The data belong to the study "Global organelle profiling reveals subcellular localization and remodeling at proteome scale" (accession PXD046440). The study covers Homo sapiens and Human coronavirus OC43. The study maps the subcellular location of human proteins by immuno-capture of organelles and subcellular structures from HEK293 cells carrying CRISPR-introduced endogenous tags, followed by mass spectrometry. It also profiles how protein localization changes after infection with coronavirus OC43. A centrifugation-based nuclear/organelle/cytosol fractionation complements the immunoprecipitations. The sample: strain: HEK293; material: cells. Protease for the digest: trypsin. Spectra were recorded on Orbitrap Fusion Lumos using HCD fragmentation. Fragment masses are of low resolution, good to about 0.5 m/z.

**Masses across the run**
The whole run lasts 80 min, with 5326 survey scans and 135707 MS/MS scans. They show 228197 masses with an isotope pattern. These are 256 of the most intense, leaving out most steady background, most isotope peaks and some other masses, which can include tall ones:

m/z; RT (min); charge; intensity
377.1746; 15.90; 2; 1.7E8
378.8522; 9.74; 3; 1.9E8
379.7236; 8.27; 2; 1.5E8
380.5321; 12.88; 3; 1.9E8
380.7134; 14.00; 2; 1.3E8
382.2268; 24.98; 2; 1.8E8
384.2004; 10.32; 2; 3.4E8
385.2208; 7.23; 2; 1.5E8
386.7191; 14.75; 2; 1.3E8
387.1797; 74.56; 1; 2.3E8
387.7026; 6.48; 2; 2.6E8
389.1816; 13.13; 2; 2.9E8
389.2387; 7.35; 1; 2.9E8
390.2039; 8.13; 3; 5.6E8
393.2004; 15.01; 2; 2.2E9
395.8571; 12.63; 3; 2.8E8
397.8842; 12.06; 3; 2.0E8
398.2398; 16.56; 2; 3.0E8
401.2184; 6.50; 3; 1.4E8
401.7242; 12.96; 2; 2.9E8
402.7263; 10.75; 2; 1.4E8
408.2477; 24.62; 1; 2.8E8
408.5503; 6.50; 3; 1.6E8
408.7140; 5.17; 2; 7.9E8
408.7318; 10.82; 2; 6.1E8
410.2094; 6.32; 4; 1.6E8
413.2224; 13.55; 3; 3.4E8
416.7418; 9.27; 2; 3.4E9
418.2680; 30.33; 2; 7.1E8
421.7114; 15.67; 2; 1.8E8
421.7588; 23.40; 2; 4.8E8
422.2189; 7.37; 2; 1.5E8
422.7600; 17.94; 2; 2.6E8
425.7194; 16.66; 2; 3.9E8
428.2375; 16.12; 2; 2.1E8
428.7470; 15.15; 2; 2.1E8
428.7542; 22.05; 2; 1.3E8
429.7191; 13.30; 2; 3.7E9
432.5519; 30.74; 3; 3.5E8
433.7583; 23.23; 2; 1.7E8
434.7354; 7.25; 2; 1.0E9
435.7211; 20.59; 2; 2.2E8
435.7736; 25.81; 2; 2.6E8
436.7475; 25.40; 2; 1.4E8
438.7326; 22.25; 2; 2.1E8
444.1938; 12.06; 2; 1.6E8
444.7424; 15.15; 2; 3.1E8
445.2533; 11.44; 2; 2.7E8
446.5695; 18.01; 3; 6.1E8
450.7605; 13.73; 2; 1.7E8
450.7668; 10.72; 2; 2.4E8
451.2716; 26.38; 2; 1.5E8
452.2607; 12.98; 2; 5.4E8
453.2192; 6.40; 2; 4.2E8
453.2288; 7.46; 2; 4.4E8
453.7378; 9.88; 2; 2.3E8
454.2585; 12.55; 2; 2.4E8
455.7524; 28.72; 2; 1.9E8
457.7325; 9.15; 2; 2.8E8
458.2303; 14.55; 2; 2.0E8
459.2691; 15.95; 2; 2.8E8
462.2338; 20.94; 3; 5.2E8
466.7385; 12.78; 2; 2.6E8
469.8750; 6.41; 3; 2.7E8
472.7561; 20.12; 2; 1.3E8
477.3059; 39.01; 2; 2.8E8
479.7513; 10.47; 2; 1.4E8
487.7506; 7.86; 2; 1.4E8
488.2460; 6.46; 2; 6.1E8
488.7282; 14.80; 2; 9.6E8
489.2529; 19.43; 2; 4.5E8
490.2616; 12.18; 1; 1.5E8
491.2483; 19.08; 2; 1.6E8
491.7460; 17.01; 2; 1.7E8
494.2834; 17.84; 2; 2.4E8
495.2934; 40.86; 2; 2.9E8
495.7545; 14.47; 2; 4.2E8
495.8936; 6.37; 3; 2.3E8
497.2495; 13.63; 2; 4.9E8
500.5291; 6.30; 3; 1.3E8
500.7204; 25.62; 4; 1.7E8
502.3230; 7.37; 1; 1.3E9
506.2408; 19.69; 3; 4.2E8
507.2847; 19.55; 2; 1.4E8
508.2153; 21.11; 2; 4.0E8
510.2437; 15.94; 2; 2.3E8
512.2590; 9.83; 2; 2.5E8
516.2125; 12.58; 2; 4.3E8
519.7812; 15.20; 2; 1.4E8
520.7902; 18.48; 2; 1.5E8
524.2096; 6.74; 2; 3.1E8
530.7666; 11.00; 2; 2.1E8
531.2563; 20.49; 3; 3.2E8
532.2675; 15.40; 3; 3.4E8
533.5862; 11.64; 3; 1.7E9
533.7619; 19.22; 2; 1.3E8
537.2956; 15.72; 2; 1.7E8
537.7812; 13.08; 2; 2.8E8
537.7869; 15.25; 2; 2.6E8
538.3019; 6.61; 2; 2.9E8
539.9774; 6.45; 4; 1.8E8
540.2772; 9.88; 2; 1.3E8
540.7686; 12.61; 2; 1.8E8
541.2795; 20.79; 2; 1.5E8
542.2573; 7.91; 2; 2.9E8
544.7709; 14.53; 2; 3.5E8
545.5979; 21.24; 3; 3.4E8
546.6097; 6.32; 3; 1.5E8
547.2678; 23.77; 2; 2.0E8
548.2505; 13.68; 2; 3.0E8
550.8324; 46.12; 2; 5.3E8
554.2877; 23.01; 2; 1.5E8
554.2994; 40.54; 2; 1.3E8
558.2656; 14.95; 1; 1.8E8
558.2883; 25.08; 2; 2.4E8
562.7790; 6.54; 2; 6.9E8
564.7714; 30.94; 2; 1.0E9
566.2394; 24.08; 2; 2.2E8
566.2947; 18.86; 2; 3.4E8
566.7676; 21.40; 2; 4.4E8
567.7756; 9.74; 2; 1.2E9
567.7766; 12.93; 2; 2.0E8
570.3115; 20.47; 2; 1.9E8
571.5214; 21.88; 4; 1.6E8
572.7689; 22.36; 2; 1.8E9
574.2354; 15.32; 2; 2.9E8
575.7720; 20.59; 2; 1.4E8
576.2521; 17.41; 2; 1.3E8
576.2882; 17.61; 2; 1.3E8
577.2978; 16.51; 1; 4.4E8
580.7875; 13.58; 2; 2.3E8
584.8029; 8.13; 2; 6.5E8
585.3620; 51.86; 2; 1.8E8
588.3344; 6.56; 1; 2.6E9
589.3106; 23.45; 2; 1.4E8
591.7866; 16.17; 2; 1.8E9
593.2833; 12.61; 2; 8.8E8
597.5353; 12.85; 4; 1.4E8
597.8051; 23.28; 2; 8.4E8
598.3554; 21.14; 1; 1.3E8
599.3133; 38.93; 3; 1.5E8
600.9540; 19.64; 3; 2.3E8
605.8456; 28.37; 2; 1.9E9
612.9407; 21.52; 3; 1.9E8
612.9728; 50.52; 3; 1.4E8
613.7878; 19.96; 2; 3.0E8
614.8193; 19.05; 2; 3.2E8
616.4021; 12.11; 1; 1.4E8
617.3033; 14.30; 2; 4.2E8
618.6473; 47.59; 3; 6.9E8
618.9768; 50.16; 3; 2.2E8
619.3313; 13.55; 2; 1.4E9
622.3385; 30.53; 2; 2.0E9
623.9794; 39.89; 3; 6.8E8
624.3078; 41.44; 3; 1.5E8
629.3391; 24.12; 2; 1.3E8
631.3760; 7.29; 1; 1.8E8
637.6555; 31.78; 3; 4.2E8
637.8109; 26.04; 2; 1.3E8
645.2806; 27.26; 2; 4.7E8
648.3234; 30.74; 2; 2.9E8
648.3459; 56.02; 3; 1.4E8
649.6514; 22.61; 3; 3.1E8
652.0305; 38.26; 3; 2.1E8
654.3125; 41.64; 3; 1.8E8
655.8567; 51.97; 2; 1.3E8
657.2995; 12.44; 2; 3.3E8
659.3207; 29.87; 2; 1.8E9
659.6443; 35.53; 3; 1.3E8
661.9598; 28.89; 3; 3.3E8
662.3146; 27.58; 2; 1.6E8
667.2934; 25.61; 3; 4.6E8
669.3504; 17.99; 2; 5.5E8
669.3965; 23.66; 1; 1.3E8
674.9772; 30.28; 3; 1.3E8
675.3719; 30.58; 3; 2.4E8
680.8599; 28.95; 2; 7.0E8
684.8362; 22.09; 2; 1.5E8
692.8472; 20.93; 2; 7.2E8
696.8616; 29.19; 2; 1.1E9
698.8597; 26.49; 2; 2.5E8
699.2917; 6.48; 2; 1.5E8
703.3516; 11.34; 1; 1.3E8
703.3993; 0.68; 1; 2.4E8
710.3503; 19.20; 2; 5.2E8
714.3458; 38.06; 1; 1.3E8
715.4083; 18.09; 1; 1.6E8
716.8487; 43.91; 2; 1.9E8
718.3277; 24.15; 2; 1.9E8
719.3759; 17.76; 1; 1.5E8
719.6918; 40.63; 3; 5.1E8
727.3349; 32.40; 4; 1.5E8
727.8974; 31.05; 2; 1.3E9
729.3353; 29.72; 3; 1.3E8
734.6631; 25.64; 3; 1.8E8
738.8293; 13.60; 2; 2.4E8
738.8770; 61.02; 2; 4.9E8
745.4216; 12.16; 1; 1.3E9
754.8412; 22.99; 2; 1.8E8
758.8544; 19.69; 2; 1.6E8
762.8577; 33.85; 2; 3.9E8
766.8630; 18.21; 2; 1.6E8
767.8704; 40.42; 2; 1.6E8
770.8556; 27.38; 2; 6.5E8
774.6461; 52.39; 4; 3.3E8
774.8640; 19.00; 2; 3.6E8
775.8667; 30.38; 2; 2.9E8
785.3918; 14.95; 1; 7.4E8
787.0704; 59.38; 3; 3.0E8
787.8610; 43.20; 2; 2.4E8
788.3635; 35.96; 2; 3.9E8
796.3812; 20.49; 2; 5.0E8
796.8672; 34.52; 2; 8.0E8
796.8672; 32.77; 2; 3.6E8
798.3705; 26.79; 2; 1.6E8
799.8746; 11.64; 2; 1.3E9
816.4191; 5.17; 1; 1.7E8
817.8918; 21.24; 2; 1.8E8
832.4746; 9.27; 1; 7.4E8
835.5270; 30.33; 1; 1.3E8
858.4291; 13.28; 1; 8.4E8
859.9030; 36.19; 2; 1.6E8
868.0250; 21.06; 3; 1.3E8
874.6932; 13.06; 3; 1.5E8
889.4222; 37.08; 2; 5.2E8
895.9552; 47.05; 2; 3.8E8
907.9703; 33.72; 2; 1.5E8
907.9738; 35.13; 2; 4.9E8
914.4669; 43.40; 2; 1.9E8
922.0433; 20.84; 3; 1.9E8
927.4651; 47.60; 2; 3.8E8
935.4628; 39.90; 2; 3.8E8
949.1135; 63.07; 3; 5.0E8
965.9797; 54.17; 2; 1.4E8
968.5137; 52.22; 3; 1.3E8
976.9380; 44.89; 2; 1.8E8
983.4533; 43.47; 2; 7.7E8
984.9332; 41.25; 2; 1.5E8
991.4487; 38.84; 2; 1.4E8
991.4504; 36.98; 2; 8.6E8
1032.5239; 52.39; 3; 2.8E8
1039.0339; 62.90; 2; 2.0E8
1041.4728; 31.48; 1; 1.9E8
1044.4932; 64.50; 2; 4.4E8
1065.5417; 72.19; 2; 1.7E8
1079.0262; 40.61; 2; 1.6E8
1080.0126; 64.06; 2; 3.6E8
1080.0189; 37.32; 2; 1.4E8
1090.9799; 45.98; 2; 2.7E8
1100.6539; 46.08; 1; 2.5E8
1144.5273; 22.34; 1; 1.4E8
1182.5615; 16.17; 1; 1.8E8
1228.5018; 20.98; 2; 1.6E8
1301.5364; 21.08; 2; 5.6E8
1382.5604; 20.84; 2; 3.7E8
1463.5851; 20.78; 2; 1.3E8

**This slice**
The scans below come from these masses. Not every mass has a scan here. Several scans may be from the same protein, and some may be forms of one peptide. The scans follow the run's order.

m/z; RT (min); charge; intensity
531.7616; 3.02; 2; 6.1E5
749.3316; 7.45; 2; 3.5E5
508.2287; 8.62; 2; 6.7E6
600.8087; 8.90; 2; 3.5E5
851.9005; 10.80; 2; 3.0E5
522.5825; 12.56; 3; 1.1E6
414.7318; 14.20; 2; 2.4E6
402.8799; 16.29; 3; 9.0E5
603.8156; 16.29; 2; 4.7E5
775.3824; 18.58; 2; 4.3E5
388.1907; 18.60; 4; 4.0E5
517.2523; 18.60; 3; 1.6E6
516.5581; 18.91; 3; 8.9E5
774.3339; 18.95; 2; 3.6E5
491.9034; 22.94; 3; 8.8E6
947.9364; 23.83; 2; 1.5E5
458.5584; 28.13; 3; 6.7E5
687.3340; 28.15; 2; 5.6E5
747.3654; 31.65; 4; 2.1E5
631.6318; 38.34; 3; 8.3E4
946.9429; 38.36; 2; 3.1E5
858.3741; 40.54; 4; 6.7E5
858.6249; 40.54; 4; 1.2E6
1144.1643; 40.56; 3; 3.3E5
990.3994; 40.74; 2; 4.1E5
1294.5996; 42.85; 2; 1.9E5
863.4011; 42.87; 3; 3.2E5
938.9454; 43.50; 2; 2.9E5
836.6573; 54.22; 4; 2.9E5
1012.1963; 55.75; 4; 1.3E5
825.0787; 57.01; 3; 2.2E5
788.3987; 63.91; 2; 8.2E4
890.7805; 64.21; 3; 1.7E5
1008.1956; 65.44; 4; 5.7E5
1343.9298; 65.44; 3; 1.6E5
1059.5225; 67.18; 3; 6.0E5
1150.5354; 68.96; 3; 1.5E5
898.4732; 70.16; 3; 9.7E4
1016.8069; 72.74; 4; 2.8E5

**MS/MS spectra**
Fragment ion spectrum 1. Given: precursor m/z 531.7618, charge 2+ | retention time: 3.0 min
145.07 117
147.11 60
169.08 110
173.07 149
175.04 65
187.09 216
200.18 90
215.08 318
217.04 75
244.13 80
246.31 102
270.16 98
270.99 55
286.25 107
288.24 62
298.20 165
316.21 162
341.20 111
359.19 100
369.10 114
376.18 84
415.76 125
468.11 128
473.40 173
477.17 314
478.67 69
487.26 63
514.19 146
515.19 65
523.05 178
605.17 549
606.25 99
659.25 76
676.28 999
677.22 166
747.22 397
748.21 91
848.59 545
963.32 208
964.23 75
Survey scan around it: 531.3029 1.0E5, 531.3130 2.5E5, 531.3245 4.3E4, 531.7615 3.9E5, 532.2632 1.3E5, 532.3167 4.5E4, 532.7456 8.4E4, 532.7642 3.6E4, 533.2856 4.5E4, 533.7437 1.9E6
Peak labels:
  175.04 y1 +R
  376.18 y3 +NS
  477.17 y4 +T
  605.17 y5 +Q
  676.28 y6 +A
  747.22 y7 +A
  848.59 y8 +T
  963.32 y9 +D
  215.08 b2 +VD
  316.21 b3 +T
  244.13 y2-H2O
  415.76 y8-H2O(2+)
  473.40 y9-H2O(2+)
  298.20 b3-H2O
  369.10 b4-H2O
  187.09 a2
  288.24 a3
  359.19 a4 or y3-NH3
  606.25 y5+i
  677.22 y6+i
  748.21 y7+i
  964.23 y9+i
Interpretation: VDTAAQTNSR
Chance of being right: 0.99

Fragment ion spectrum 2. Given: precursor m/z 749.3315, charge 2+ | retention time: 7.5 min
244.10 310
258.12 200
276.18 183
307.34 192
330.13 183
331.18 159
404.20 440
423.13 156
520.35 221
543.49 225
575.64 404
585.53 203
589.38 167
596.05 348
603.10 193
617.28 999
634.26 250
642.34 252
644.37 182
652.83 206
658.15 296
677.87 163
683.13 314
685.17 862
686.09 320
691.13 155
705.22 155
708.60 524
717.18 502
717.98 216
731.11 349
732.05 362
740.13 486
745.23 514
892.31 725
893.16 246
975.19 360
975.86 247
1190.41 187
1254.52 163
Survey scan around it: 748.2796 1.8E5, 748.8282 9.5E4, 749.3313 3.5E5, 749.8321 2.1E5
Peak labels:
  404.20 y3 +PC[+57.0215]K
  617.28 y5 +GR
  745.23 y6 +Q
  892.31 y7 +F
  520.35 y8(2+) +M[+15.9949]
  1254.52 y10 +SQ
  685.17 y11(2+) +N
  244.10 b2 +EN
  740.13 precursor-H2O(2+)
  893.16 y7+i
Interpretation: ENSQM[+15.9949]FQGRPC[+57.0215]K
Chance of being right: 0.99

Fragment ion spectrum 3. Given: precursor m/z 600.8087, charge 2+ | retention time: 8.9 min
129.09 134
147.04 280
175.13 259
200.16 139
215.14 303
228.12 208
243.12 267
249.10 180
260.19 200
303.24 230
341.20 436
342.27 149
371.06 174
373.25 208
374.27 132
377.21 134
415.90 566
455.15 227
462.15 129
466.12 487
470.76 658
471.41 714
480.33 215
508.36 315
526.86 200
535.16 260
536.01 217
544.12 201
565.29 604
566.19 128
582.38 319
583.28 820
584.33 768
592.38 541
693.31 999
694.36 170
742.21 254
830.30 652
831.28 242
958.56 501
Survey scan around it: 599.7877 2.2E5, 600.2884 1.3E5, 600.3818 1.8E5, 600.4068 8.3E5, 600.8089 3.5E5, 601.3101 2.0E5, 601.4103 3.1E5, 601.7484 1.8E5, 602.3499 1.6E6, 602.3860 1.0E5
Peak labels:
  175.13 y1 +R
  303.24 y3 +GA
  466.12 y4 +Y
  565.29 y5 +V
  693.31 y6 +Q
  830.30 y7 +H
  415.90 y7(2+)
  958.56 y8 +Q
  243.12 b2 +LE
  371.06 b3 +Q
  508.36 b4 +H
  228.12 y2-H2O
  215.14 a2
  480.33 a4
  566.19 y5+i
  694.36 y6+i
  831.28 y7+i
Interpretation: LEQHQVYGAR
Chance of being right: 0.99

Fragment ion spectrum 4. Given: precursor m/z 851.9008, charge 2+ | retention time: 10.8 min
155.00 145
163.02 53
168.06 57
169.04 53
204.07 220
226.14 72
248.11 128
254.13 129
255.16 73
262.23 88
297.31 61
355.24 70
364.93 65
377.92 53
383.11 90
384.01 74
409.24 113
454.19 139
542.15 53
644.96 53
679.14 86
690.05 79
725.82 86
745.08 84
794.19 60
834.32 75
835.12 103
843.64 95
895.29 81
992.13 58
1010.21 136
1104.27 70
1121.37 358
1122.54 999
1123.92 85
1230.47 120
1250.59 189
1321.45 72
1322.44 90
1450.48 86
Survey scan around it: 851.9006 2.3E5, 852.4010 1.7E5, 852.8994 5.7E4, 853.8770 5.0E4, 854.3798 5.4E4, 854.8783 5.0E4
Peak labels:
  248.11 y2 +TK
  895.29 y7
  1121.37 y9 +PE
  725.82 y12(2+) +EAK
  155.00 b2 +GP
  254.13 b3 +V
  383.11 b4 +E
  454.19 b5 +A
  1104.27 y9-NH3
  226.14 a3
  355.24 a4
  843.64 precursor-NH3(2+)
Interpretation: GPVEAKPEC[+57.0215]QETETK
Chance of being right: 0.99

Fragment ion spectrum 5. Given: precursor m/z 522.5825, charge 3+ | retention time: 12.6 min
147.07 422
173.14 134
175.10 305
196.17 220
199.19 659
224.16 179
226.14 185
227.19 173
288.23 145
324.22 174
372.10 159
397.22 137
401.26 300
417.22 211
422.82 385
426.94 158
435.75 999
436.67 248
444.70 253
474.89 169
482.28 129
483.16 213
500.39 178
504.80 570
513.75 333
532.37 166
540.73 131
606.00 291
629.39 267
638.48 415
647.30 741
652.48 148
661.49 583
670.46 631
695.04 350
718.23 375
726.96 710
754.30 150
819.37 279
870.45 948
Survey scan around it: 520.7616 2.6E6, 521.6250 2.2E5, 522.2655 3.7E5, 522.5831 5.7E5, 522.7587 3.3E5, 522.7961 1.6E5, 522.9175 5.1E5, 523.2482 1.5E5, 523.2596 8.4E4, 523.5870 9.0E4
Peak labels:
  147.07 y1 +K
  397.22 y3 +HL
  754.30 y6 +NQD
  474.89 y8(2+) +GH
  532.37 y9(2+) +D
  606.00 y10(2+) +M[+15.9949]
  670.46 y11(2+) +E
  726.96 y12(2+) +L
  199.19 a2
Interpretation: LLEM[+15.9949]DGHNQDHLK
Chance of being right: 0.99

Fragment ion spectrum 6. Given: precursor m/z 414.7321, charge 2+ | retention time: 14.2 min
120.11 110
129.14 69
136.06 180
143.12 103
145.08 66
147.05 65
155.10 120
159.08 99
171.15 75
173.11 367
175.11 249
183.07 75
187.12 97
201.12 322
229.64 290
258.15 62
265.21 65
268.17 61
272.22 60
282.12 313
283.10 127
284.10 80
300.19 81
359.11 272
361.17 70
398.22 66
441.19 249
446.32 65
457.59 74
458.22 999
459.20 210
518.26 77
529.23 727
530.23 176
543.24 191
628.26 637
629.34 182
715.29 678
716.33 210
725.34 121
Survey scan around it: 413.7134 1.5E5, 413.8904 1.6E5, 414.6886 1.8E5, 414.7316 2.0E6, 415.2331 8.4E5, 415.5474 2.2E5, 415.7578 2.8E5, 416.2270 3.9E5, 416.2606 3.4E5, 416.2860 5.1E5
Peak labels:
  175.11 y1 +R
  361.17 y3 +GE
  458.22 y4 +P
  229.64 y4(2+)
  529.23 y5 +A
  265.21 y5(2+)
  628.26 y6 +V
  715.29 y7 +S
  201.12 b2 +LS
  300.19 b3 +V
  441.19 y4-NH3
  183.07 b2-H2O
  282.12 b3-H2O
  173.11 a2
  272.22 a3
  459.20 y4+i
  530.23 y5+i
  629.34 y6+i
  716.33 y7+i
Interpretation: LSVAPGER
Chance of being right: 0.99

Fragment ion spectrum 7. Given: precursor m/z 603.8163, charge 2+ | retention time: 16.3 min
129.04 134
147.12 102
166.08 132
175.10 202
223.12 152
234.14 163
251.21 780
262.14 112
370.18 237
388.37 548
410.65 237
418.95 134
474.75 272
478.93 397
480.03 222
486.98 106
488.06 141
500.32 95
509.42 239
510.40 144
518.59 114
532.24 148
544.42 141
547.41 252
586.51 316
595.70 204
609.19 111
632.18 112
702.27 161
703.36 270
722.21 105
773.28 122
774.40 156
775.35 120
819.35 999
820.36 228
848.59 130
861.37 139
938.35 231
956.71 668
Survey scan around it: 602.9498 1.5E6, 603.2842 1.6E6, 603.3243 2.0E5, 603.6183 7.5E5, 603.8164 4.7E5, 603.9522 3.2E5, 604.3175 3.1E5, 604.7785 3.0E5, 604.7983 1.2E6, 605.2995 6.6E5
Peak labels:
  147.12 y1 +K
  262.14 y2 +D
  609.19 y5 +EFA
  722.21 y6 +L
  819.35 y7 +P
  956.71 y8 +H
  478.93 y8(2+)
  547.41 y9(2+) +H
  251.21 b2 +LH
  388.37 b3 +H
  129.04 y1-H2O
  370.18 b3-H2O
  223.12 a2
  820.36 y7+i
Interpretation: LHHPLEFADK
Chance of being right: 0.99

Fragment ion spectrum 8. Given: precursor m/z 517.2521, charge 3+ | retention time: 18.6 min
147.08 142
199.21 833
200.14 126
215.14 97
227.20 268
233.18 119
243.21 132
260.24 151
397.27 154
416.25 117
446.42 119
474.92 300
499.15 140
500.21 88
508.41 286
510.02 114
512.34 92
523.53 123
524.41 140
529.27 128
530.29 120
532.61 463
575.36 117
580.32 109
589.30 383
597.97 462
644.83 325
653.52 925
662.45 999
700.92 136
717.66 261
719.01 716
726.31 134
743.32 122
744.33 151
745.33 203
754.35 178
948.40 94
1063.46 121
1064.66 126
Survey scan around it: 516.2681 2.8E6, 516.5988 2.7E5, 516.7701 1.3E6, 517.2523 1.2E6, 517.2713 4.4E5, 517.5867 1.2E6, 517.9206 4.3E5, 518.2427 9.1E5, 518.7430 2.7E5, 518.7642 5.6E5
Relative to scan 5, this peptide measures about 15.99 Da lighter. Shared peaks include scan 5's y1, y3, y6, y8(2+) and y9(2+). Moved by the same mass, divided by the ion's charge: that scan's y10(2+) to 597.97, y11(2+) to 662.45, y12(2+) to 719.01.
Peak labels:
  147.08 y1 +K
  260.24 y2 +L
  397.27 y3 +H
  512.34 y4 +D
  754.35 y6 +NQ
  446.42 y7(2+) +H
  948.40 y8 +G
  474.92 y8(2+)
  1063.46 y9 +D
  532.61 y9(2+)
  597.97 y10(2+) +M
  662.45 y11(2+) +E
  719.01 y12(2+) +L
  227.20 b2 +LL
  243.21 y2-NH3
  653.52 y11-H2O(2+)
  199.21 a2
Interpretation: LLEMDGHNQDHLK
Chance of being right: 0.99

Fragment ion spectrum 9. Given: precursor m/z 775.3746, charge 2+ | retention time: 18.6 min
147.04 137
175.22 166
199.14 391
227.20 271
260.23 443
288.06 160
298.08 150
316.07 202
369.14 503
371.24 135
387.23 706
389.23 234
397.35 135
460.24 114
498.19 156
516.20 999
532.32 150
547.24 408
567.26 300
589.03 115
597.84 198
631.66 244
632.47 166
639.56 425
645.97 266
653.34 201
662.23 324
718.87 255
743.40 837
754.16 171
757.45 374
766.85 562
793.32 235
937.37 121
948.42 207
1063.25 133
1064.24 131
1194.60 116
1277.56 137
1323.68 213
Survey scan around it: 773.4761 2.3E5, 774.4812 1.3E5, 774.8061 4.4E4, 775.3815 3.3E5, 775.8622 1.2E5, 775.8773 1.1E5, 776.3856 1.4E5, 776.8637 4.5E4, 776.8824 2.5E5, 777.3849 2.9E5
The same neutral mass as scan 8, at another charge and at about the same time. Recurring here: that scan's y2, y3, y6, y8, y9(2+), y10(2+), y11(2+) and y12(2+).
Peak labels:
  147.04 y1 +K
  260.23 y2 +L
  397.35 y3 +H
  754.16 y6 +NQD
  948.42 y8 +GH
  532.32 y9(2+) +D
  1194.60 y10 +M
  597.84 y10(2+)
  1323.68 y11 +E
  662.23 y11(2+)
  718.87 y12(2+) +L
  227.20 b2 +LL
  645.97 b11(2+)
  589.03 y10-H2O(2+)
  653.34 y11-H2O(2+)
  199.14 a2
  766.85 precursor-H2O(2+)
Interpretation: LLEMDGHNQDHLK
Chance of being right: 0.99

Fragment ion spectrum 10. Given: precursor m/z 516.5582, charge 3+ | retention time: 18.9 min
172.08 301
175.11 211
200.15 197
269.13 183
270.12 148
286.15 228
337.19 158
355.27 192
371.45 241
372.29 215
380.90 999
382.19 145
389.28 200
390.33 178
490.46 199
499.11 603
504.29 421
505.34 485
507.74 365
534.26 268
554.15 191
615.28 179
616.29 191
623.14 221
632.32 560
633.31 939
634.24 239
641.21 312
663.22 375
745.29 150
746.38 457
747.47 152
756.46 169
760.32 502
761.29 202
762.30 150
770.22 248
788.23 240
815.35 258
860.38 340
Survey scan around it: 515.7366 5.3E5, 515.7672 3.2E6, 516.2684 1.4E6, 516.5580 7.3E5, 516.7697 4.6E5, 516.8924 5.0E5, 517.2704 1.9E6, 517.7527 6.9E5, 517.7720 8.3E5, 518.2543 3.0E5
Peak labels:
  534.26 y5
  663.22 y6 +E
  760.32 y7 +P
  380.90 y7(2+)
  616.29 y11(2+)
  554.15 b5
  641.21 b6 +S
  788.23 b7 +F
  507.74 b9(2+) +PE
  623.14 b6-H2O
  175.11 a2
  761.29 y7+i
Interpretation: SDDHVSFPEDQSGK
Chance of being right: 0.90

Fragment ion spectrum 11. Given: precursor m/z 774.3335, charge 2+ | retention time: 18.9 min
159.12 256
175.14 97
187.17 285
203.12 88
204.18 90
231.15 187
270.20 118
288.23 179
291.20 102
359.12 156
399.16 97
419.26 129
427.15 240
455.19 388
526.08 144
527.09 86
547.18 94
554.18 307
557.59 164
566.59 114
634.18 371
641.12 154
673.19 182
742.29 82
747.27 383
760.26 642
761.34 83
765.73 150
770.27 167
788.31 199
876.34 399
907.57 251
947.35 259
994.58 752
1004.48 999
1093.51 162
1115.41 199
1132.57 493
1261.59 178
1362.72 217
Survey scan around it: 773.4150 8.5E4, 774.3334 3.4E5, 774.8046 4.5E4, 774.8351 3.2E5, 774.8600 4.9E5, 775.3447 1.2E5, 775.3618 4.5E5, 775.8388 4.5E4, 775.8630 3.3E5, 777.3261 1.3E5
The same neutral mass as scan 10, in a different charge state and at about the same time. Shared peaks include scan 10's b5, b6, b7 and y7.
Peak labels:
  204.18 y2 +GK
  291.20 y3 +S
  419.26 y4 +Q
  760.26 y7 +PED
  907.57 y8 +F
  994.58 y9 +S
  1093.51 y10 +V
  547.18 y10(2+)
  203.12 b2 +SD
  455.19 b4 +DH
  554.18 b5 +V
  641.12 b6 +S
  788.31 b7 +F
  187.17 y2-NH3
  742.29 y7-H2O
  770.27 b7-H2O
  175.14 a2
  427.15 a4
  761.34 y7+i
Interpretation: SDDHVSFPEDQSGK
Chance of being right: 0.99

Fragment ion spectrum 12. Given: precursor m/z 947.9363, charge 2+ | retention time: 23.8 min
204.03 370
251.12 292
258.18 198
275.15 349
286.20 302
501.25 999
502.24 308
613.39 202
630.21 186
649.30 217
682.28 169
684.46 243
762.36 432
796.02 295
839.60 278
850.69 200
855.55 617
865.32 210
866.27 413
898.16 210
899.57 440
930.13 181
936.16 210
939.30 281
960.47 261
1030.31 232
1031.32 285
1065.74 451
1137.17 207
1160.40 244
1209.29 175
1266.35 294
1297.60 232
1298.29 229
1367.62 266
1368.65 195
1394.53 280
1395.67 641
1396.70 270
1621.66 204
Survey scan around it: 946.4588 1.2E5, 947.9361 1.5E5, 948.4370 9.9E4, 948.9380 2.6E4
Peak labels:
  204.03 y2 +GK
  275.15 y3 +A
  501.25 y5 +PE
  630.21 y6 +E
  1030.31 y10
  1367.62 y13 +AHE
  684.46 y13(2+)
  286.20 b3 +ADV
  865.32 b8
  1065.74 b10 +AE
  1394.53 b13 +AEE
  613.39 y6-NH3
  258.18 a3 or y3-NH3
  502.24 y5+i
  1368.65 y13+i
Interpretation: ADVLEAHEAEAEEPEAGK
Chance of being right: 0.99

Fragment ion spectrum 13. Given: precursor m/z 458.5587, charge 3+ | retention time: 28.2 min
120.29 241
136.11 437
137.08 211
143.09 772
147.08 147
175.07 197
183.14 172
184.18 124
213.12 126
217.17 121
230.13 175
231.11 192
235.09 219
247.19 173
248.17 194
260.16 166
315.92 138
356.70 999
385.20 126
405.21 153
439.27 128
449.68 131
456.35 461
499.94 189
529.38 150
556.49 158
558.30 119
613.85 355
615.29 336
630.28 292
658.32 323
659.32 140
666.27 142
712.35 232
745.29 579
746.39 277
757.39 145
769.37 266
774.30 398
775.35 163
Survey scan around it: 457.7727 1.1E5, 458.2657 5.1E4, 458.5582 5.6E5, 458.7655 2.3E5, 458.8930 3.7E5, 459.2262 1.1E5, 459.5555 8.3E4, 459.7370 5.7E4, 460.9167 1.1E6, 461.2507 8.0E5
Peak labels:
  175.07 y1 +R
  405.21 y3 +MV
  630.28 y5 +PQ
  315.92 y5(2+)
  774.30 y7 +GS
  456.35 y8(2+) +H
  499.94 y9(2+) +S
  556.49 y10(2+) +L
  613.85 y11(2+) +D
  235.09 a2
  775.35 y7+i
Interpretation: FDLSHGSPQMVR
Chance of being right: 0.99

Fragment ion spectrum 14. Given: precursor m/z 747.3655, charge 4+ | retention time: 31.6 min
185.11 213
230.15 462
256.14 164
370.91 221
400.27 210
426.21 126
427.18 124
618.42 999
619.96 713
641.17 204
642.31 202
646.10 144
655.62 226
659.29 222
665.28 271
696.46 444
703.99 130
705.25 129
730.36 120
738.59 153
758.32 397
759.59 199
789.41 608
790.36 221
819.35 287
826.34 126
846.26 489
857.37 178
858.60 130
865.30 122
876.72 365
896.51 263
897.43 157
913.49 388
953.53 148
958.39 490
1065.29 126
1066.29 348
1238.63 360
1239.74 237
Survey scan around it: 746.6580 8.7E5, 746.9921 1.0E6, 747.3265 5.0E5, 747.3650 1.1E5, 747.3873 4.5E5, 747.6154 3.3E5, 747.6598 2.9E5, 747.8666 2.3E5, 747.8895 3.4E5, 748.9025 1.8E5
Peak labels:
  665.28 y5
  865.30 y7 +SL
  819.35 y13(2+)
  876.72 y14(2+) +D
  958.39 y15(2+) +Y
  1065.29 y17(2+) +SQ
  230.15 b4(2+)
  659.29 b6 +VT
  758.32 b7 +V
  857.37 b8 +V
  618.42 b11(2+) +SQY
  789.41 b14(2+) +DNL
  730.36 a7
  641.17 b6-H2O or y10(2+)
Interpretation: RQSSVTVVSQYDNLEDYHSLPQHQR
Chance of being right: 0.90

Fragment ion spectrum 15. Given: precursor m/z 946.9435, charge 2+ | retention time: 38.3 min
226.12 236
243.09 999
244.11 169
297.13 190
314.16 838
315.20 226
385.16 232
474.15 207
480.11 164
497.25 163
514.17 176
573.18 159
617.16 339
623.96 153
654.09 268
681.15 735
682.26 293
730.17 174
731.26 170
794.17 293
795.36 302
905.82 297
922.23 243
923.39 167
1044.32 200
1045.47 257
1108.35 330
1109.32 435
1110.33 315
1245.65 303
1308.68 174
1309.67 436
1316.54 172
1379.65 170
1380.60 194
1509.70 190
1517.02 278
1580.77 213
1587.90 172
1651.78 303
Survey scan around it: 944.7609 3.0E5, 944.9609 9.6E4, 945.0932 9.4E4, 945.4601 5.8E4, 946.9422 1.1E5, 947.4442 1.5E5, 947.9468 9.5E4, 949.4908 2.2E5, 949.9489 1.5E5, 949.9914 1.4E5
Peak labels:
  480.11 y4
  623.96 y6 +SG
  681.15 y7 +G
  794.17 y8 +I
  922.23 y9 +Q
  1108.35 y10 +W
  1308.68 y12 +SI
  1379.65 y13 +A
  243.09 b2 +NQ
  314.16 b3 +A
  385.16 b4 +A
  514.17 b5 +E
  226.12 b2-NH3
  297.13 b3-NH3
  497.25 b5-NH3
  654.09 b7-H2O
  682.26 y7+i
  923.39 y9+i
Interpretation: NQAAEASIWQIGSGEGM[+15.9949]K
Chance of being right: 0.99

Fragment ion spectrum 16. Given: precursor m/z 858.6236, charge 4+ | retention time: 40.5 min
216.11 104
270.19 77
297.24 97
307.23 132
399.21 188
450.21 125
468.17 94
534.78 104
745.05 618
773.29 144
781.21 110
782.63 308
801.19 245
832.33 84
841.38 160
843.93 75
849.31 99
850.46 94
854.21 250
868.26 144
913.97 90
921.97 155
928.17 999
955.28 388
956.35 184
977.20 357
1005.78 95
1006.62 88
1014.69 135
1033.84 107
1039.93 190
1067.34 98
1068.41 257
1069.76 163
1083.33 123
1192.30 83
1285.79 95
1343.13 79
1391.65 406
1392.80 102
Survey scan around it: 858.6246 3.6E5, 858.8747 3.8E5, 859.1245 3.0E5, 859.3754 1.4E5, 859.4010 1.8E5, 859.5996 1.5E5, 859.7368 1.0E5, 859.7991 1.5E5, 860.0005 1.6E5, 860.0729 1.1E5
Peak labels:
  307.23 y2 +C[+57.0215]K
  781.21 y6
  868.26 y7 +S
  955.28 y8 +S
  1068.41 y9 +L
  534.78 y9(2+)
  832.33 y14(2+)
  1014.69 y17(2+) +HQV
  1083.33 y18(2+) +H
  1192.30 y20(2+) +AF
  928.17 y24(3+)
  977.20 y25(3+) +F
  216.11 b2 +QS
  399.21 b4-NH3
  782.63 b21-H2O(3+) or b21-NH3(3+)
  854.21 precursor-H2O(4+)
  956.35 y8+i
Interpretation: QSVTSFPDADAFHHQVHDDDLLSSSEEEC[+57.0215]K isolated at M+1
Chance of being right: 0.75
Lower-ranked matches: QSVTSFPDADAFHHQ[+0.9840]VHDDDLLSSSEEEC[+57.0215]K (confidence 0.10)

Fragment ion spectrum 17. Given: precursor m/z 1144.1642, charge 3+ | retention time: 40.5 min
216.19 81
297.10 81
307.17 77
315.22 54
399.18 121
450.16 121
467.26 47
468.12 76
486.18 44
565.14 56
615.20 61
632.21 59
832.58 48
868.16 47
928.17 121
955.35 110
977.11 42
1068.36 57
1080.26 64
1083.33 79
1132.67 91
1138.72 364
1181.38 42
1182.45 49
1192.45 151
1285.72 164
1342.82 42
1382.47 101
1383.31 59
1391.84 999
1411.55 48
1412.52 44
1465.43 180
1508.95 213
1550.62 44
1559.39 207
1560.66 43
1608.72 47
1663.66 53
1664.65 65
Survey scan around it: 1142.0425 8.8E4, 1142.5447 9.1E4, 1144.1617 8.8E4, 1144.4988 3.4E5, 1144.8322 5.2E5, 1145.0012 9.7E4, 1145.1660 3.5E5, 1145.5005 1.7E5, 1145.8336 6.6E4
Peak labels:
  307.17 y2 +C[+57.0215]K
  565.14 y4 +EE
  868.16 y7 +SSE
  955.35 y8 +S
  1068.36 y9 +L
  1181.38 y10 +L
  1411.55 y12 +DD
  1663.66 y14 +HD
  832.58 y14(2+)
  1083.33 y18(2+)
  1192.45 y20(2+) +AF
  1342.82 y23(2+) +DAD
  928.17 y24(3+) +P
  977.11 y25(3+) +F
  216.19 b2 +QS
  315.22 b3 +V
  467.26 b9(2+)
  297.10 b3-H2O
  399.18 b4-NH3
  486.18 b5-NH3
  632.21 b6-H2O
  1382.47 y24-H2O(2+) or y24-NH3(2+)
  1412.52 y12+i
  1664.65 y14+i
Interpretation: QSVTSFPDADAFHHQVHDDDLLSSSEEEC[+57.0215]K
Chance of being right: 0.90

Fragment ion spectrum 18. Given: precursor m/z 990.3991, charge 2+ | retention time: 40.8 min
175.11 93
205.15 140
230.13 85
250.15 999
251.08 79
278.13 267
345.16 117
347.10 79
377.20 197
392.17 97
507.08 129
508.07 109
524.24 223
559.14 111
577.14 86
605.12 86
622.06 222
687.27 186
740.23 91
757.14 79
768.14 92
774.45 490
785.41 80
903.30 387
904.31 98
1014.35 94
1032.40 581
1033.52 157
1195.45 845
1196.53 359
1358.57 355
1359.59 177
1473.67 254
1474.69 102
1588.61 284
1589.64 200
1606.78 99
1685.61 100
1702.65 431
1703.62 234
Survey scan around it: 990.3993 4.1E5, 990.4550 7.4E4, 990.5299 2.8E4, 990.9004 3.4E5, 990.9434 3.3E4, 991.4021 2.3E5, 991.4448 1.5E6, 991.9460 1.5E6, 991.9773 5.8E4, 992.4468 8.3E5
Peak labels:
  175.11 y1 +R
  377.20 y3 +TT
  524.24 y4 +F
  687.27 y5 +Y
  774.45 y6 +S
  903.30 y7 +E
  1032.40 y8 +E
  1195.45 y9 +Y
  1358.57 y10 +Y
  1473.67 y11 +D
  1588.61 y12 +D
  1702.65 y13 +N
  278.13 b2 +[+57.0215]-GY
  392.17 b3 +N
  507.08 b4 +D
  622.06 b5 +D
  785.41 b6 +Y
  1014.35 y8-H2O
  1685.61 y13-NH3
  605.12 b5-NH3
  768.14 b6-NH3
  250.15 a2
  757.14 a6
  904.31 y7+i
  1033.52 y8+i
  1196.53 y9+i
  1359.59 y10+i
  1474.69 y11+i
  1589.64 y12+i
  1703.62 y13+i
Interpretation: [+57.0215]-GYNDDYYEESYFTTR
Chance of being right: 0.55

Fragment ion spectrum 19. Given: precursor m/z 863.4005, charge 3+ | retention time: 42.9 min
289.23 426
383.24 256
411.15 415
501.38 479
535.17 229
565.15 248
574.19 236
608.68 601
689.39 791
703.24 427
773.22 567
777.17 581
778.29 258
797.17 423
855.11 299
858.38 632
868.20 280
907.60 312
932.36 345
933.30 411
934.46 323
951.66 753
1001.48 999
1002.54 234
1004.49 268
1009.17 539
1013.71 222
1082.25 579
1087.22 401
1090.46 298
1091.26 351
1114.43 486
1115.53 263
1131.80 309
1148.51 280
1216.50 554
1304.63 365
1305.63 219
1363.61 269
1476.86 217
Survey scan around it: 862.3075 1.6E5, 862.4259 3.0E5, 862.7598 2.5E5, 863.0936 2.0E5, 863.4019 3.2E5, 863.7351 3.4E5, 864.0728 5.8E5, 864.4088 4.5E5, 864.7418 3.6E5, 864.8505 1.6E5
Peak labels:
  289.23 y2 +NR
  703.24 y6
  1304.63 y13
  951.66 y20(2+)
  1087.22 y23(2+) +TGL
  574.19 b6
  932.36 y9 or b10
  1305.63 y13+i
Interpretation: C[+57.0215]TPGTGLGTSPALAGDEAASAADLDNR
Chance of being right: 0.90

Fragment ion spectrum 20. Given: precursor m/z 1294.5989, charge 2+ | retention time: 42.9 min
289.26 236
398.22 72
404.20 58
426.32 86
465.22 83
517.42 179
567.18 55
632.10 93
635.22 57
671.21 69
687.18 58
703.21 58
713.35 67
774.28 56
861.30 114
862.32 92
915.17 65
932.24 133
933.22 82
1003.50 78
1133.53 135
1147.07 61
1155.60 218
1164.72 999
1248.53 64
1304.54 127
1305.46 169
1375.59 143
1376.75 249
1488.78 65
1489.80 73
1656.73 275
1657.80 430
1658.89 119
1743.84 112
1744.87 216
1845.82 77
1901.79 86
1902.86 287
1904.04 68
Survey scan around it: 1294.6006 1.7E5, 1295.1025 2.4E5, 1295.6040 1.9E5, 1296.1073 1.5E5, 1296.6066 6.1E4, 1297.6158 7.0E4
The same neutral mass as scan 19, at another charge and at about the same time. Recurring here: that scan's y2, y6 and y13.
Peak labels:
  289.26 y2 +NR
  404.20 y3 +D
  632.10 y5 +DL
  703.21 y6 +A
  774.28 y7 +A
  861.30 y8 +S
  1003.50 y10 +AA
  1304.54 y13 +GDE
  1375.59 y14 +A
  1488.78 y15 +L
  1743.84 y18 +SPA
  1901.79 y20 +GT
  687.18 b7
  398.22 b4-H2O
  517.42 y4 or b5
  932.24 y9 or b10
  1656.73 y17 or b18
  1489.80 y15+i
Interpretation: C[+57.0215]TPGTGLGTSPALAGDEAASAADLDNR
Chance of being right: 0.99

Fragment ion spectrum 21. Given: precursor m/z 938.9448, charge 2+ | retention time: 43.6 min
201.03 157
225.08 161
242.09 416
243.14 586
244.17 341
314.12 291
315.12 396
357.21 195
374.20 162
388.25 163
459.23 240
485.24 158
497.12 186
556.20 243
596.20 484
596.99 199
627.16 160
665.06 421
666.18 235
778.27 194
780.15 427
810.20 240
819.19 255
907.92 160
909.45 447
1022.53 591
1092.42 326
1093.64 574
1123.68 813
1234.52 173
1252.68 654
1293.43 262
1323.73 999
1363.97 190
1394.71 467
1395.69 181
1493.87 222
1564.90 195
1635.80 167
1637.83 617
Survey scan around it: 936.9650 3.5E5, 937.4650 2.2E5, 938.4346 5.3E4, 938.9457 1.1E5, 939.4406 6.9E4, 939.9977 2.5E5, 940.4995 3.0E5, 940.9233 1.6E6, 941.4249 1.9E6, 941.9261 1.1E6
Against scan 15, this peptide measures about 16.00 Da lighter. Recurring here: that scan's b2 and b3. Shifted by that mass: scan 15's y7 to 665.06, y8 to 778.27, y10 to 1092.42.
Peak labels:
  665.06 y7
  778.27 y8 +I
  1092.42 y10 +WQ
  243.14 b2 +NQ
  314.12 b3 +A
  225.08 b2-H2O
  497.12 b5-NH3
  357.21 a4
  666.18 y7+i
Interpretation: NQAAEASIWQIGSGEGMK
Chance of being right: 0.90

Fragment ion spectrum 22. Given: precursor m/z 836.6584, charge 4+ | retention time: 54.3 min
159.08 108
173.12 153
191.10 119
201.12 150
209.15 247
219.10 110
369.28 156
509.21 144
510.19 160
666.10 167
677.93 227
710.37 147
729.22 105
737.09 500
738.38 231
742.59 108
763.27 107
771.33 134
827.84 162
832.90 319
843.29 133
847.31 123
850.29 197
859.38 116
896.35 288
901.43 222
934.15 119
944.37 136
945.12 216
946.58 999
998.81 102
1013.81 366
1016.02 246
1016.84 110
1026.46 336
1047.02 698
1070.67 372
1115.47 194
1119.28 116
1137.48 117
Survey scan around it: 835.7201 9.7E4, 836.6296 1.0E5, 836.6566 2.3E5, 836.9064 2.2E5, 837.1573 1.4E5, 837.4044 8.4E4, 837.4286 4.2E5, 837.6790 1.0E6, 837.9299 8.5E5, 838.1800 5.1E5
Peak labels:
  737.09 y7
  742.59 y14(2+)
  677.93 y19(3+)
  201.12 b2 +SI
  1115.47 b12
  509.21 y5-H2O
  510.19 y5-NH3
  173.12 a2
  850.29 y8 or y16(2+)
  896.35 y26(3+) or b10-NH3
  1016.02 y19(2+) or b21(2+)
Interpretation: SISVSALPASDSPTPSFSEGLSDTC[+57.0215]IPLHASGR
Chance of being right: 0.90

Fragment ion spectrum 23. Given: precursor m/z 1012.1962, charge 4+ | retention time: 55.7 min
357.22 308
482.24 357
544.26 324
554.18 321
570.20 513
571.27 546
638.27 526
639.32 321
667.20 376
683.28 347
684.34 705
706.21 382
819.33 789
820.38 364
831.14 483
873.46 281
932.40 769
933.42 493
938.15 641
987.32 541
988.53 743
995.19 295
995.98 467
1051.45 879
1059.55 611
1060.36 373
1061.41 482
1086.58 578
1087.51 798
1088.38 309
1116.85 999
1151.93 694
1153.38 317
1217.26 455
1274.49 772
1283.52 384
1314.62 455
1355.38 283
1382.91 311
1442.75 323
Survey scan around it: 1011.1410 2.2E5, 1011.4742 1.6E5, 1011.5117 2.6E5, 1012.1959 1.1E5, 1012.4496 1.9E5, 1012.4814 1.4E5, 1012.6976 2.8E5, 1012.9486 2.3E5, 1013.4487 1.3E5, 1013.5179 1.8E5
Peak labels:
  544.26 y4
  1153.38 y9
  995.19 y16(2+)
  1059.55 y17(2+) +Q
  1151.93 y19(2+) +AI
  1355.38 y22(2+) +YDE
  706.21 b6
  819.33 b7 +L
  932.40 b8 +I
  1061.41 b9 +E
  1086.58 b18(2+)
  1283.52 b21(2+) +YET
  1382.91 b23(2+) +AQ
  820.38 b7+i
  933.42 b8+i
Interpretation: DRAEAYLIEEM[+15.9949]YDEAIQDYETAQEHNENDQQIR
Chance of being right: 0.90

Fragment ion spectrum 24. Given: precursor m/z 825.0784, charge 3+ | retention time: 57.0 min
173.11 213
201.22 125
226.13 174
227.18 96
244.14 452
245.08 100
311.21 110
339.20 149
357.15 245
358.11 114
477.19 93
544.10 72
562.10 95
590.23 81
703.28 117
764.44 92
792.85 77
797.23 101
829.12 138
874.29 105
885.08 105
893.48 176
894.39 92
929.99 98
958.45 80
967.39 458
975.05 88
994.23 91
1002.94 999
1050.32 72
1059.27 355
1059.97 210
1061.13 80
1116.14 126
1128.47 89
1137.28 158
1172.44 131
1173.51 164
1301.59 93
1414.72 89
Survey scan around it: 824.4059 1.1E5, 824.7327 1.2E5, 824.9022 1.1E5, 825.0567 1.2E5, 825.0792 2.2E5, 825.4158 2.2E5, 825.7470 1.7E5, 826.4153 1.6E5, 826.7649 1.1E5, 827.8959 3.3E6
Peak labels:
  1414.72 y11
  764.44 y12(2+) +I
  829.12 y13(2+) +E
  893.48 y14(2+) +E
  967.39 y15(2+) +F
  1002.94 y16(2+) +A
  1059.27 y17(2+) +I
  244.14 b2 +EN
  357.15 b3 +I
  226.13 b2-H2O
  339.20 b3-H2O
  1301.59 y10 or b11
Interpretation: ENIIAFEEIIEPYRLHEDDK
Chance of being right: 0.99

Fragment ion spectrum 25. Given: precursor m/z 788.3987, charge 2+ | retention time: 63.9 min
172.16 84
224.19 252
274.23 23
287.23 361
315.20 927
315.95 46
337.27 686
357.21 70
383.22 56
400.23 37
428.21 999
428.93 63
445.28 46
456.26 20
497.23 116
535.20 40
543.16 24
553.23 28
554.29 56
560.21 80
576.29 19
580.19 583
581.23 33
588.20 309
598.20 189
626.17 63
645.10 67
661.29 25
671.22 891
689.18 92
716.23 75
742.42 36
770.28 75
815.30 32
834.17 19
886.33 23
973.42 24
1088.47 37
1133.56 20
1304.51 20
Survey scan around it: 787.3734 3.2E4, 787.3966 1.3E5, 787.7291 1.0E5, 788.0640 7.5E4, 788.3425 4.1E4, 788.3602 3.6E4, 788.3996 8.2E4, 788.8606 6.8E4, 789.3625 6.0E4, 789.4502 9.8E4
Peak labels:
  1133.56 y10
  742.42 b7
Interpretation: DLTLDALLEMNEAK
Chance of being right: 0.50
Lower-ranked matches: EGSFRLSGGGRPAER (confidence 0.20)

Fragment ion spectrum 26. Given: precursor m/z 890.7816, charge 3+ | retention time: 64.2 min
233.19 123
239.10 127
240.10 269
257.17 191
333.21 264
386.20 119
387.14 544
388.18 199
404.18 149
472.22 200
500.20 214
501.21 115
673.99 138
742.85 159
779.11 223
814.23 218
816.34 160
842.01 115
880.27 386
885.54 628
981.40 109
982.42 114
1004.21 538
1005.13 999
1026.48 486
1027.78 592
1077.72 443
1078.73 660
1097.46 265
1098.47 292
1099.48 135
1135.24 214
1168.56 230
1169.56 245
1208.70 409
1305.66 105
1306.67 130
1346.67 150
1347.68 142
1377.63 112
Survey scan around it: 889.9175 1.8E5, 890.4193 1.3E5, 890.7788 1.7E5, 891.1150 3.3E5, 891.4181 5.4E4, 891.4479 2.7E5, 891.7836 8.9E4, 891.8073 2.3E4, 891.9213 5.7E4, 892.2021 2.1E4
Peak labels:
  333.21 y3 +GTR
  816.34 y8
  1026.48 y10 +PL
  1097.46 y11 +A
  1168.56 y12 +A
  1305.66 y13 +H
  1004.21 y20(2+)
  1077.72 y21(2+) +F
  257.17 b2 +QQ
  404.18 b3 +F
  1169.56 b22(2+)
  239.10 b2-H2O
  240.10 b2-NH3
  386.20 b3-H2O
  387.14 b3-NH3
  500.20 b4-NH3
  742.85 b13-H2O(2+)
  388.18 b3-NH3+i
Interpretation: QQFIFPDISAFAHAAPLPEAADGTR
Chance of being right: 0.90

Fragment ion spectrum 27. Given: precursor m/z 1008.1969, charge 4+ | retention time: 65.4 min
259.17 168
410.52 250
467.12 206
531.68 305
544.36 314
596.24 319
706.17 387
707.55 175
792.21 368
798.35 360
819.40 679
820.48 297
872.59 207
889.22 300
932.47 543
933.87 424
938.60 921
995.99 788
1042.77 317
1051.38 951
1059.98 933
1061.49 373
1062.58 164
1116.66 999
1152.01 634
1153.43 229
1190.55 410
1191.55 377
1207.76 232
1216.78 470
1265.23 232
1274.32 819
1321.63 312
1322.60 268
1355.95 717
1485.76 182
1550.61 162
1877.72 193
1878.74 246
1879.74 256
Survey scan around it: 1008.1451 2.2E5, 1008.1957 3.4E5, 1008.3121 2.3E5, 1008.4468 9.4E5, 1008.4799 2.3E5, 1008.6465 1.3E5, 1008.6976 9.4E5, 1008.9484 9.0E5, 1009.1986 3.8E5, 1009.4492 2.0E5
Relative to scan 23, this peptide measures about 16.00 Da lighter. Recurring here: scan 23's b7, b8, b9, y4, y9 and y19(2+).
Peak labels:
  544.36 y4
  1153.43 y9
  1152.01 y19(2+)
  819.40 b7
  410.52 b7(2+)
  932.47 b8 +I
  467.12 b8(2+)
  1061.49 b9 +E
  531.68 b9(2+)
  1190.55 b10 +E
  596.24 b10(2+)
  1321.63 b11 +M
  1207.76 y20-NH3(2+)
  706.17 b6 or y11(2+)
  820.48 b7+i
  1062.58 b9+i
  1191.55 b10+i
  1322.60 b11+i
Interpretation: DRAEAYLIEEMYDEAIQDYETAQEHNENDQQIR
Chance of being right: 0.90

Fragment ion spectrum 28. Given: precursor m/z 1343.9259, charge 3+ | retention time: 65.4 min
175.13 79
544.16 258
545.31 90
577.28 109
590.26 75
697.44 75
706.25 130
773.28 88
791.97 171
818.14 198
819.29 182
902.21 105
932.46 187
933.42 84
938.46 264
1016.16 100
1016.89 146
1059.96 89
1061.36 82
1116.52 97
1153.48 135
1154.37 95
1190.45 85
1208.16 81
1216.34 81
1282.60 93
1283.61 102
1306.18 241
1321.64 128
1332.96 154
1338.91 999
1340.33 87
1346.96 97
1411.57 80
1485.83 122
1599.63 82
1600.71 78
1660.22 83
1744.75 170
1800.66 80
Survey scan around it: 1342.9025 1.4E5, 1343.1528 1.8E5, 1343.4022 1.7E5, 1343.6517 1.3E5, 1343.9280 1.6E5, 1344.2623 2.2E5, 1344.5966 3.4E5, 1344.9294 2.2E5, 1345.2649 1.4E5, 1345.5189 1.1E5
The same neutral mass as scan 27, in a different charge state and at about the same time. Shared peaks include scan 27's b8, b9, b10, b11, y4 and y9.
Peak labels:
  175.13 y1 +R
  544.16 y4 +QQI
  773.28 y6 +ND
  902.21 y7 +E
  1153.48 y9 +HN
  577.28 y9(2+)
  1282.60 y10 +E
  791.97 y13(2+) +TAQ
  1216.34 y20(2+)
  1744.75 y28(2+)
  706.25 b6
  932.46 b8 +LI
  1061.36 b9 +E
  1190.45 b10 +E
  1321.64 b11 +M
  1599.63 b13 +YD
  1411.57 y23-H2O(2+)
  545.31 y4+i
  933.42 b8+i
  1154.37 y9+i
  1600.71 b13+i
Interpretation: DRAEAYLIEEMYDEAIQDYETAQEHNENDQQIR
Chance of being right: 0.99

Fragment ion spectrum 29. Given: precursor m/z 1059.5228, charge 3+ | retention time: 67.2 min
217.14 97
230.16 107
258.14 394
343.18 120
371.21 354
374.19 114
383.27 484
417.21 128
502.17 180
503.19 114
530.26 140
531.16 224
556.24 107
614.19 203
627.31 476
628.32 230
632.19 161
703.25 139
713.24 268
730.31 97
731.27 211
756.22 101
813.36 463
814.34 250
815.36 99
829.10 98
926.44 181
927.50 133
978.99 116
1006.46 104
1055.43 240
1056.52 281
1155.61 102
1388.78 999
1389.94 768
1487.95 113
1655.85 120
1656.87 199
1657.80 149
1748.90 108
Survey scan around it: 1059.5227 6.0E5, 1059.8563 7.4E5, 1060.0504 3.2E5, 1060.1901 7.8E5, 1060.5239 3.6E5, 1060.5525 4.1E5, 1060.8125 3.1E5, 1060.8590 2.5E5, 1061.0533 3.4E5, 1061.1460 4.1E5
Peak labels:
  417.21 y4
  530.26 y5 +I
  627.31 y6 +P
  756.22 y7 +E
  813.36 y8 +G
  926.44 y9 +L
  1055.43 y10 +E
  1655.85 y15
  343.18 y3-NH3
  371.21 b4-NH3
  556.24 b6-H2O
  628.32 y6+i
  814.34 y8+i
  927.50 y9+i
Interpretation: ASQTSVYLQEWDIPFEQVELGEPIGQGR
Chance of being right: 0.90

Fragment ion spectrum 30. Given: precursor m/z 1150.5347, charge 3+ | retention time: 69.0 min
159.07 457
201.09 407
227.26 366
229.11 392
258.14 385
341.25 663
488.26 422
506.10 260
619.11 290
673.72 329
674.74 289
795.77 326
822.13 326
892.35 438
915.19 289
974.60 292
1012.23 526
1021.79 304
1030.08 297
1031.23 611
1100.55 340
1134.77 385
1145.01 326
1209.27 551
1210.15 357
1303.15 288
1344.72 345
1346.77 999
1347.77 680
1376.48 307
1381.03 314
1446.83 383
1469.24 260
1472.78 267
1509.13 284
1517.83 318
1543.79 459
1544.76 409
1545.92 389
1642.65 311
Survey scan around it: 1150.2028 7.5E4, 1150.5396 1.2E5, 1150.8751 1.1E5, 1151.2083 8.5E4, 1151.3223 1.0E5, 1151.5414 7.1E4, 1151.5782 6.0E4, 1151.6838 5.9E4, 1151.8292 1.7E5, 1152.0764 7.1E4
Peak labels:
  506.10 y4
  619.11 y5 +L
  1344.72 y11
  1472.78 y12 +Q
  1543.79 y13 +A
  1642.65 y14 +V
  822.13 y14(2+)
  915.19 y16(2+) +SV
  1030.08 y18(2+) +DD
  1209.27 y21(2+) +MQV
  1012.23 y26(3+)
  1031.23 y27(3+) +G
  258.14 b3 +SAV
  1509.13 y26-NH3(2+)
  341.25 b4-H2O
  1544.76 y13+i
Interpretation: SAVTGPGEFWMQVDDSVVAQNMHETILEAMR isolated at M+1
Chance of being right: 0.65
Lower-ranked matches: SAVTGPGEFWMQ[+0.9840]VDDSVVAQNMHETILEAMR (confidence 0.20)

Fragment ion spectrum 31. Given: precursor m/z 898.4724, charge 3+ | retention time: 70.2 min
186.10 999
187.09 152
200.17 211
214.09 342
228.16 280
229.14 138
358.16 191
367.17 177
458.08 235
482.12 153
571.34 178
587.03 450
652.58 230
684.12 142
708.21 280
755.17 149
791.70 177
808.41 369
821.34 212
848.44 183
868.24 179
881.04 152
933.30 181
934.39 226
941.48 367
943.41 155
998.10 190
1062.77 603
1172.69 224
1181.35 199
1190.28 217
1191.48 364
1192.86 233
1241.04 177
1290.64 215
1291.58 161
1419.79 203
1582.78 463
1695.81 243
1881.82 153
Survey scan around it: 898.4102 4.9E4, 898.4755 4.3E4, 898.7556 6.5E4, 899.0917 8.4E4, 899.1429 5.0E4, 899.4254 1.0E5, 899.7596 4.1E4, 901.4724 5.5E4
Peak labels:
  708.21 y6
  821.34 y7 +I
  934.39 y8 +I
  1291.58 y11 +VEE
  943.41 y17(2+)
  200.17 b3(2+) +ELR
  808.41 b7
  1172.69 b11
  587.03 b11(2+)
  652.58 b12(2+) +M
Interpretation: ELRPQALPPGLMVVEEIISSEEEK
Chance of being right: 0.90

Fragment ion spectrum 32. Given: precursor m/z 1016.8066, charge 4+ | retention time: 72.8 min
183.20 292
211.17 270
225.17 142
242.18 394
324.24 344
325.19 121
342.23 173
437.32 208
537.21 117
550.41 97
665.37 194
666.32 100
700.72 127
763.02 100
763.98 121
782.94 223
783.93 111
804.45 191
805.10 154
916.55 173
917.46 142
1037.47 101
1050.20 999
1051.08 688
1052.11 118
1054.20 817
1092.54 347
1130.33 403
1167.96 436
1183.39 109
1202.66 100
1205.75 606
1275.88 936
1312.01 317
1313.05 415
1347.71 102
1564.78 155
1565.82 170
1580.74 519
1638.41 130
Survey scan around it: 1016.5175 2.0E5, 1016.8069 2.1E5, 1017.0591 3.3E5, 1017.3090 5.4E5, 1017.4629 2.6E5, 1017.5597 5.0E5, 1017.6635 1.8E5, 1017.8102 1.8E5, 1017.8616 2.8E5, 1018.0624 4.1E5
Peak labels:
  1183.39 y10
  1564.78 y13 +PFH
  782.94 y13(2+)
  916.55 y16(2+) +GPL
  1050.20 y19(2+) +PGL
  700.72 y19(3+)
  805.10 y22(3+) +LTV
  1312.01 y24(2+) +PL
  1347.71 y25(2+) +A
  242.18 b2 +LQ
  225.17 b2-NH3
  1565.82 y13+i
Interpretation: LQPILLLDPSGSHAPLLTVPGLGPLPFHFAQSLMTTER
Chance of being right: 0.60

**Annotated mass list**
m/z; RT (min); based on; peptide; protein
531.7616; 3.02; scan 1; VDTAAQTNSR; IRS1
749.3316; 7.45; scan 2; ENSQM[+15.9949]FQGRPC[+57.0215]K; CPD
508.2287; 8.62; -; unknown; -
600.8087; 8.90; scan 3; LEQHQVYGAR; ARHGAP32
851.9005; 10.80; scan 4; GPVEAKPEC[+57.0215]QETETK; NCAM1
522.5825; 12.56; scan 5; LLEM[+15.9949]DGHNQDHLK; KSR1
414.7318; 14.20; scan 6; LSVAPGER; KSR1
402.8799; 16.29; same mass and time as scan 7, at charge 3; LHHPLEFADK; ARHGAP32
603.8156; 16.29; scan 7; LHHPLEFADK; ARHGAP32
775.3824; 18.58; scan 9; LLEMDGHNQDHLK; KSR1
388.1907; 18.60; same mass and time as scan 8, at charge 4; LLEMDGHNQDHLK; KSR1
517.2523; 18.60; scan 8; LLEMDGHNQDHLK; KSR1
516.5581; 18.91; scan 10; SDDHVSFPEDQSGK; ARHGAP32
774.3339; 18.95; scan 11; SDDHVSFPEDQSGK; ARHGAP32
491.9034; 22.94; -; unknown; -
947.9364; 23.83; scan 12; ADVLEAHEAEAEEPEAGK; KSR1
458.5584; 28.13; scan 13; FDLSHGSPQMVR; KSR1
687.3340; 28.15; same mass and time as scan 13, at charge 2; FDLSHGSPQMVR; KSR1
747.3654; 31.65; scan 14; RQSSVTVVSQYDNLEDYHSLPQHQR; ARHGAP32
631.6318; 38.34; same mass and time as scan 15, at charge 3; NQAAEASIWQIGSGEGM[+15.9949]K; KSR1
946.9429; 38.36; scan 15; NQAAEASIWQIGSGEGM[+15.9949]K; KSR1
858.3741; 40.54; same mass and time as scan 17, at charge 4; QSVTSFPDADAFHHQVHDDDLLSSSEEEC[+57.0215]K; EMD
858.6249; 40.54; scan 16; QSVTSFPDADAFHHQVHDDDLLSSSEEEC[+57.0215]K isolated at M+1 (uncertain); EMD
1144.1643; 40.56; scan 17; QSVTSFPDADAFHHQVHDDDLLSSSEEEC[+57.0215]K; EMD
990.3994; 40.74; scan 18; [+57.0215]-GYNDDYYEESYFTTR (uncertain); EMD, if the peptide is right
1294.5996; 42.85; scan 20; C[+57.0215]TPGTGLGTSPALAGDEAASAADLDNR; IRS1
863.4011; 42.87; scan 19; C[+57.0215]TPGTGLGTSPALAGDEAASAADLDNR; IRS1
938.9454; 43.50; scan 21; NQAAEASIWQIGSGEGMK; KSR1
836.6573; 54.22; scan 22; SISVSALPASDSPTPSFSEGLSDTC[+57.0215]IPLHASGR; KSR1
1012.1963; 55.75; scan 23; DRAEAYLIEEM[+15.9949]YDEAIQDYETAQEHNENDQQIR; DNAJC3
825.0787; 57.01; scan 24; ENIIAFEEIIEPYRLHEDDK; SLC12A2
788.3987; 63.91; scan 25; DLTLDALLEMNEAK (only a guess); KSR1, if the peptide is right
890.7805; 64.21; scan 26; QQFIFPDISAFAHAAPLPEAADGTR; a variant or close relative of KSR1
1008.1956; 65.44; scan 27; DRAEAYLIEEMYDEAIQDYETAQEHNENDQQIR; DNAJC3
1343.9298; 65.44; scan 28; DRAEAYLIEEMYDEAIQDYETAQEHNENDQQIR; DNAJC3
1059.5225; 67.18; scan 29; ASQTSVYLQEWDIPFEQVELGEPIGQGR; KSR1
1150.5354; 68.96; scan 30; SAVTGPGEFWMQVDDSVVAQNMHETILEAMR isolated at M+1 (modification uncertain); IRS1
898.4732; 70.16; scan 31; ELRPQALPPGLMVVEEIISSEEEK; ALKBH8
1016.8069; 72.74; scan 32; LQPILLLDPSGSHAPLLTVPGLGPLPFHFAQSLMTTER (uncertain); HDAC7, if the peptide is right

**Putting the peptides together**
- Scans 1, 19, 20 and 30: 3 peptides of Insulin receptor substrate 1 (IRS1, P35568). These scans cover residues 228-258, 494-520 and 845-854 of its 1242 residues.
- Scans 3, 7, 10, 11 and 14: 4 peptides of Rho GTPase-activating protein 32 (ARHGAP32, A7KAX9). These scans cover residues 1176-1189, 1224-1233, 1514-1523 and 2013-2037 of its 2087 residues.
- Scans 5, 6, 8, 9, 12, 13, 15, 21, 22, 26 and 29: 8 peptides of Kinase suppressor of Ras 1 (KSR1, Q8IVT5) or of its close relatives. Scan 25 may belong here too.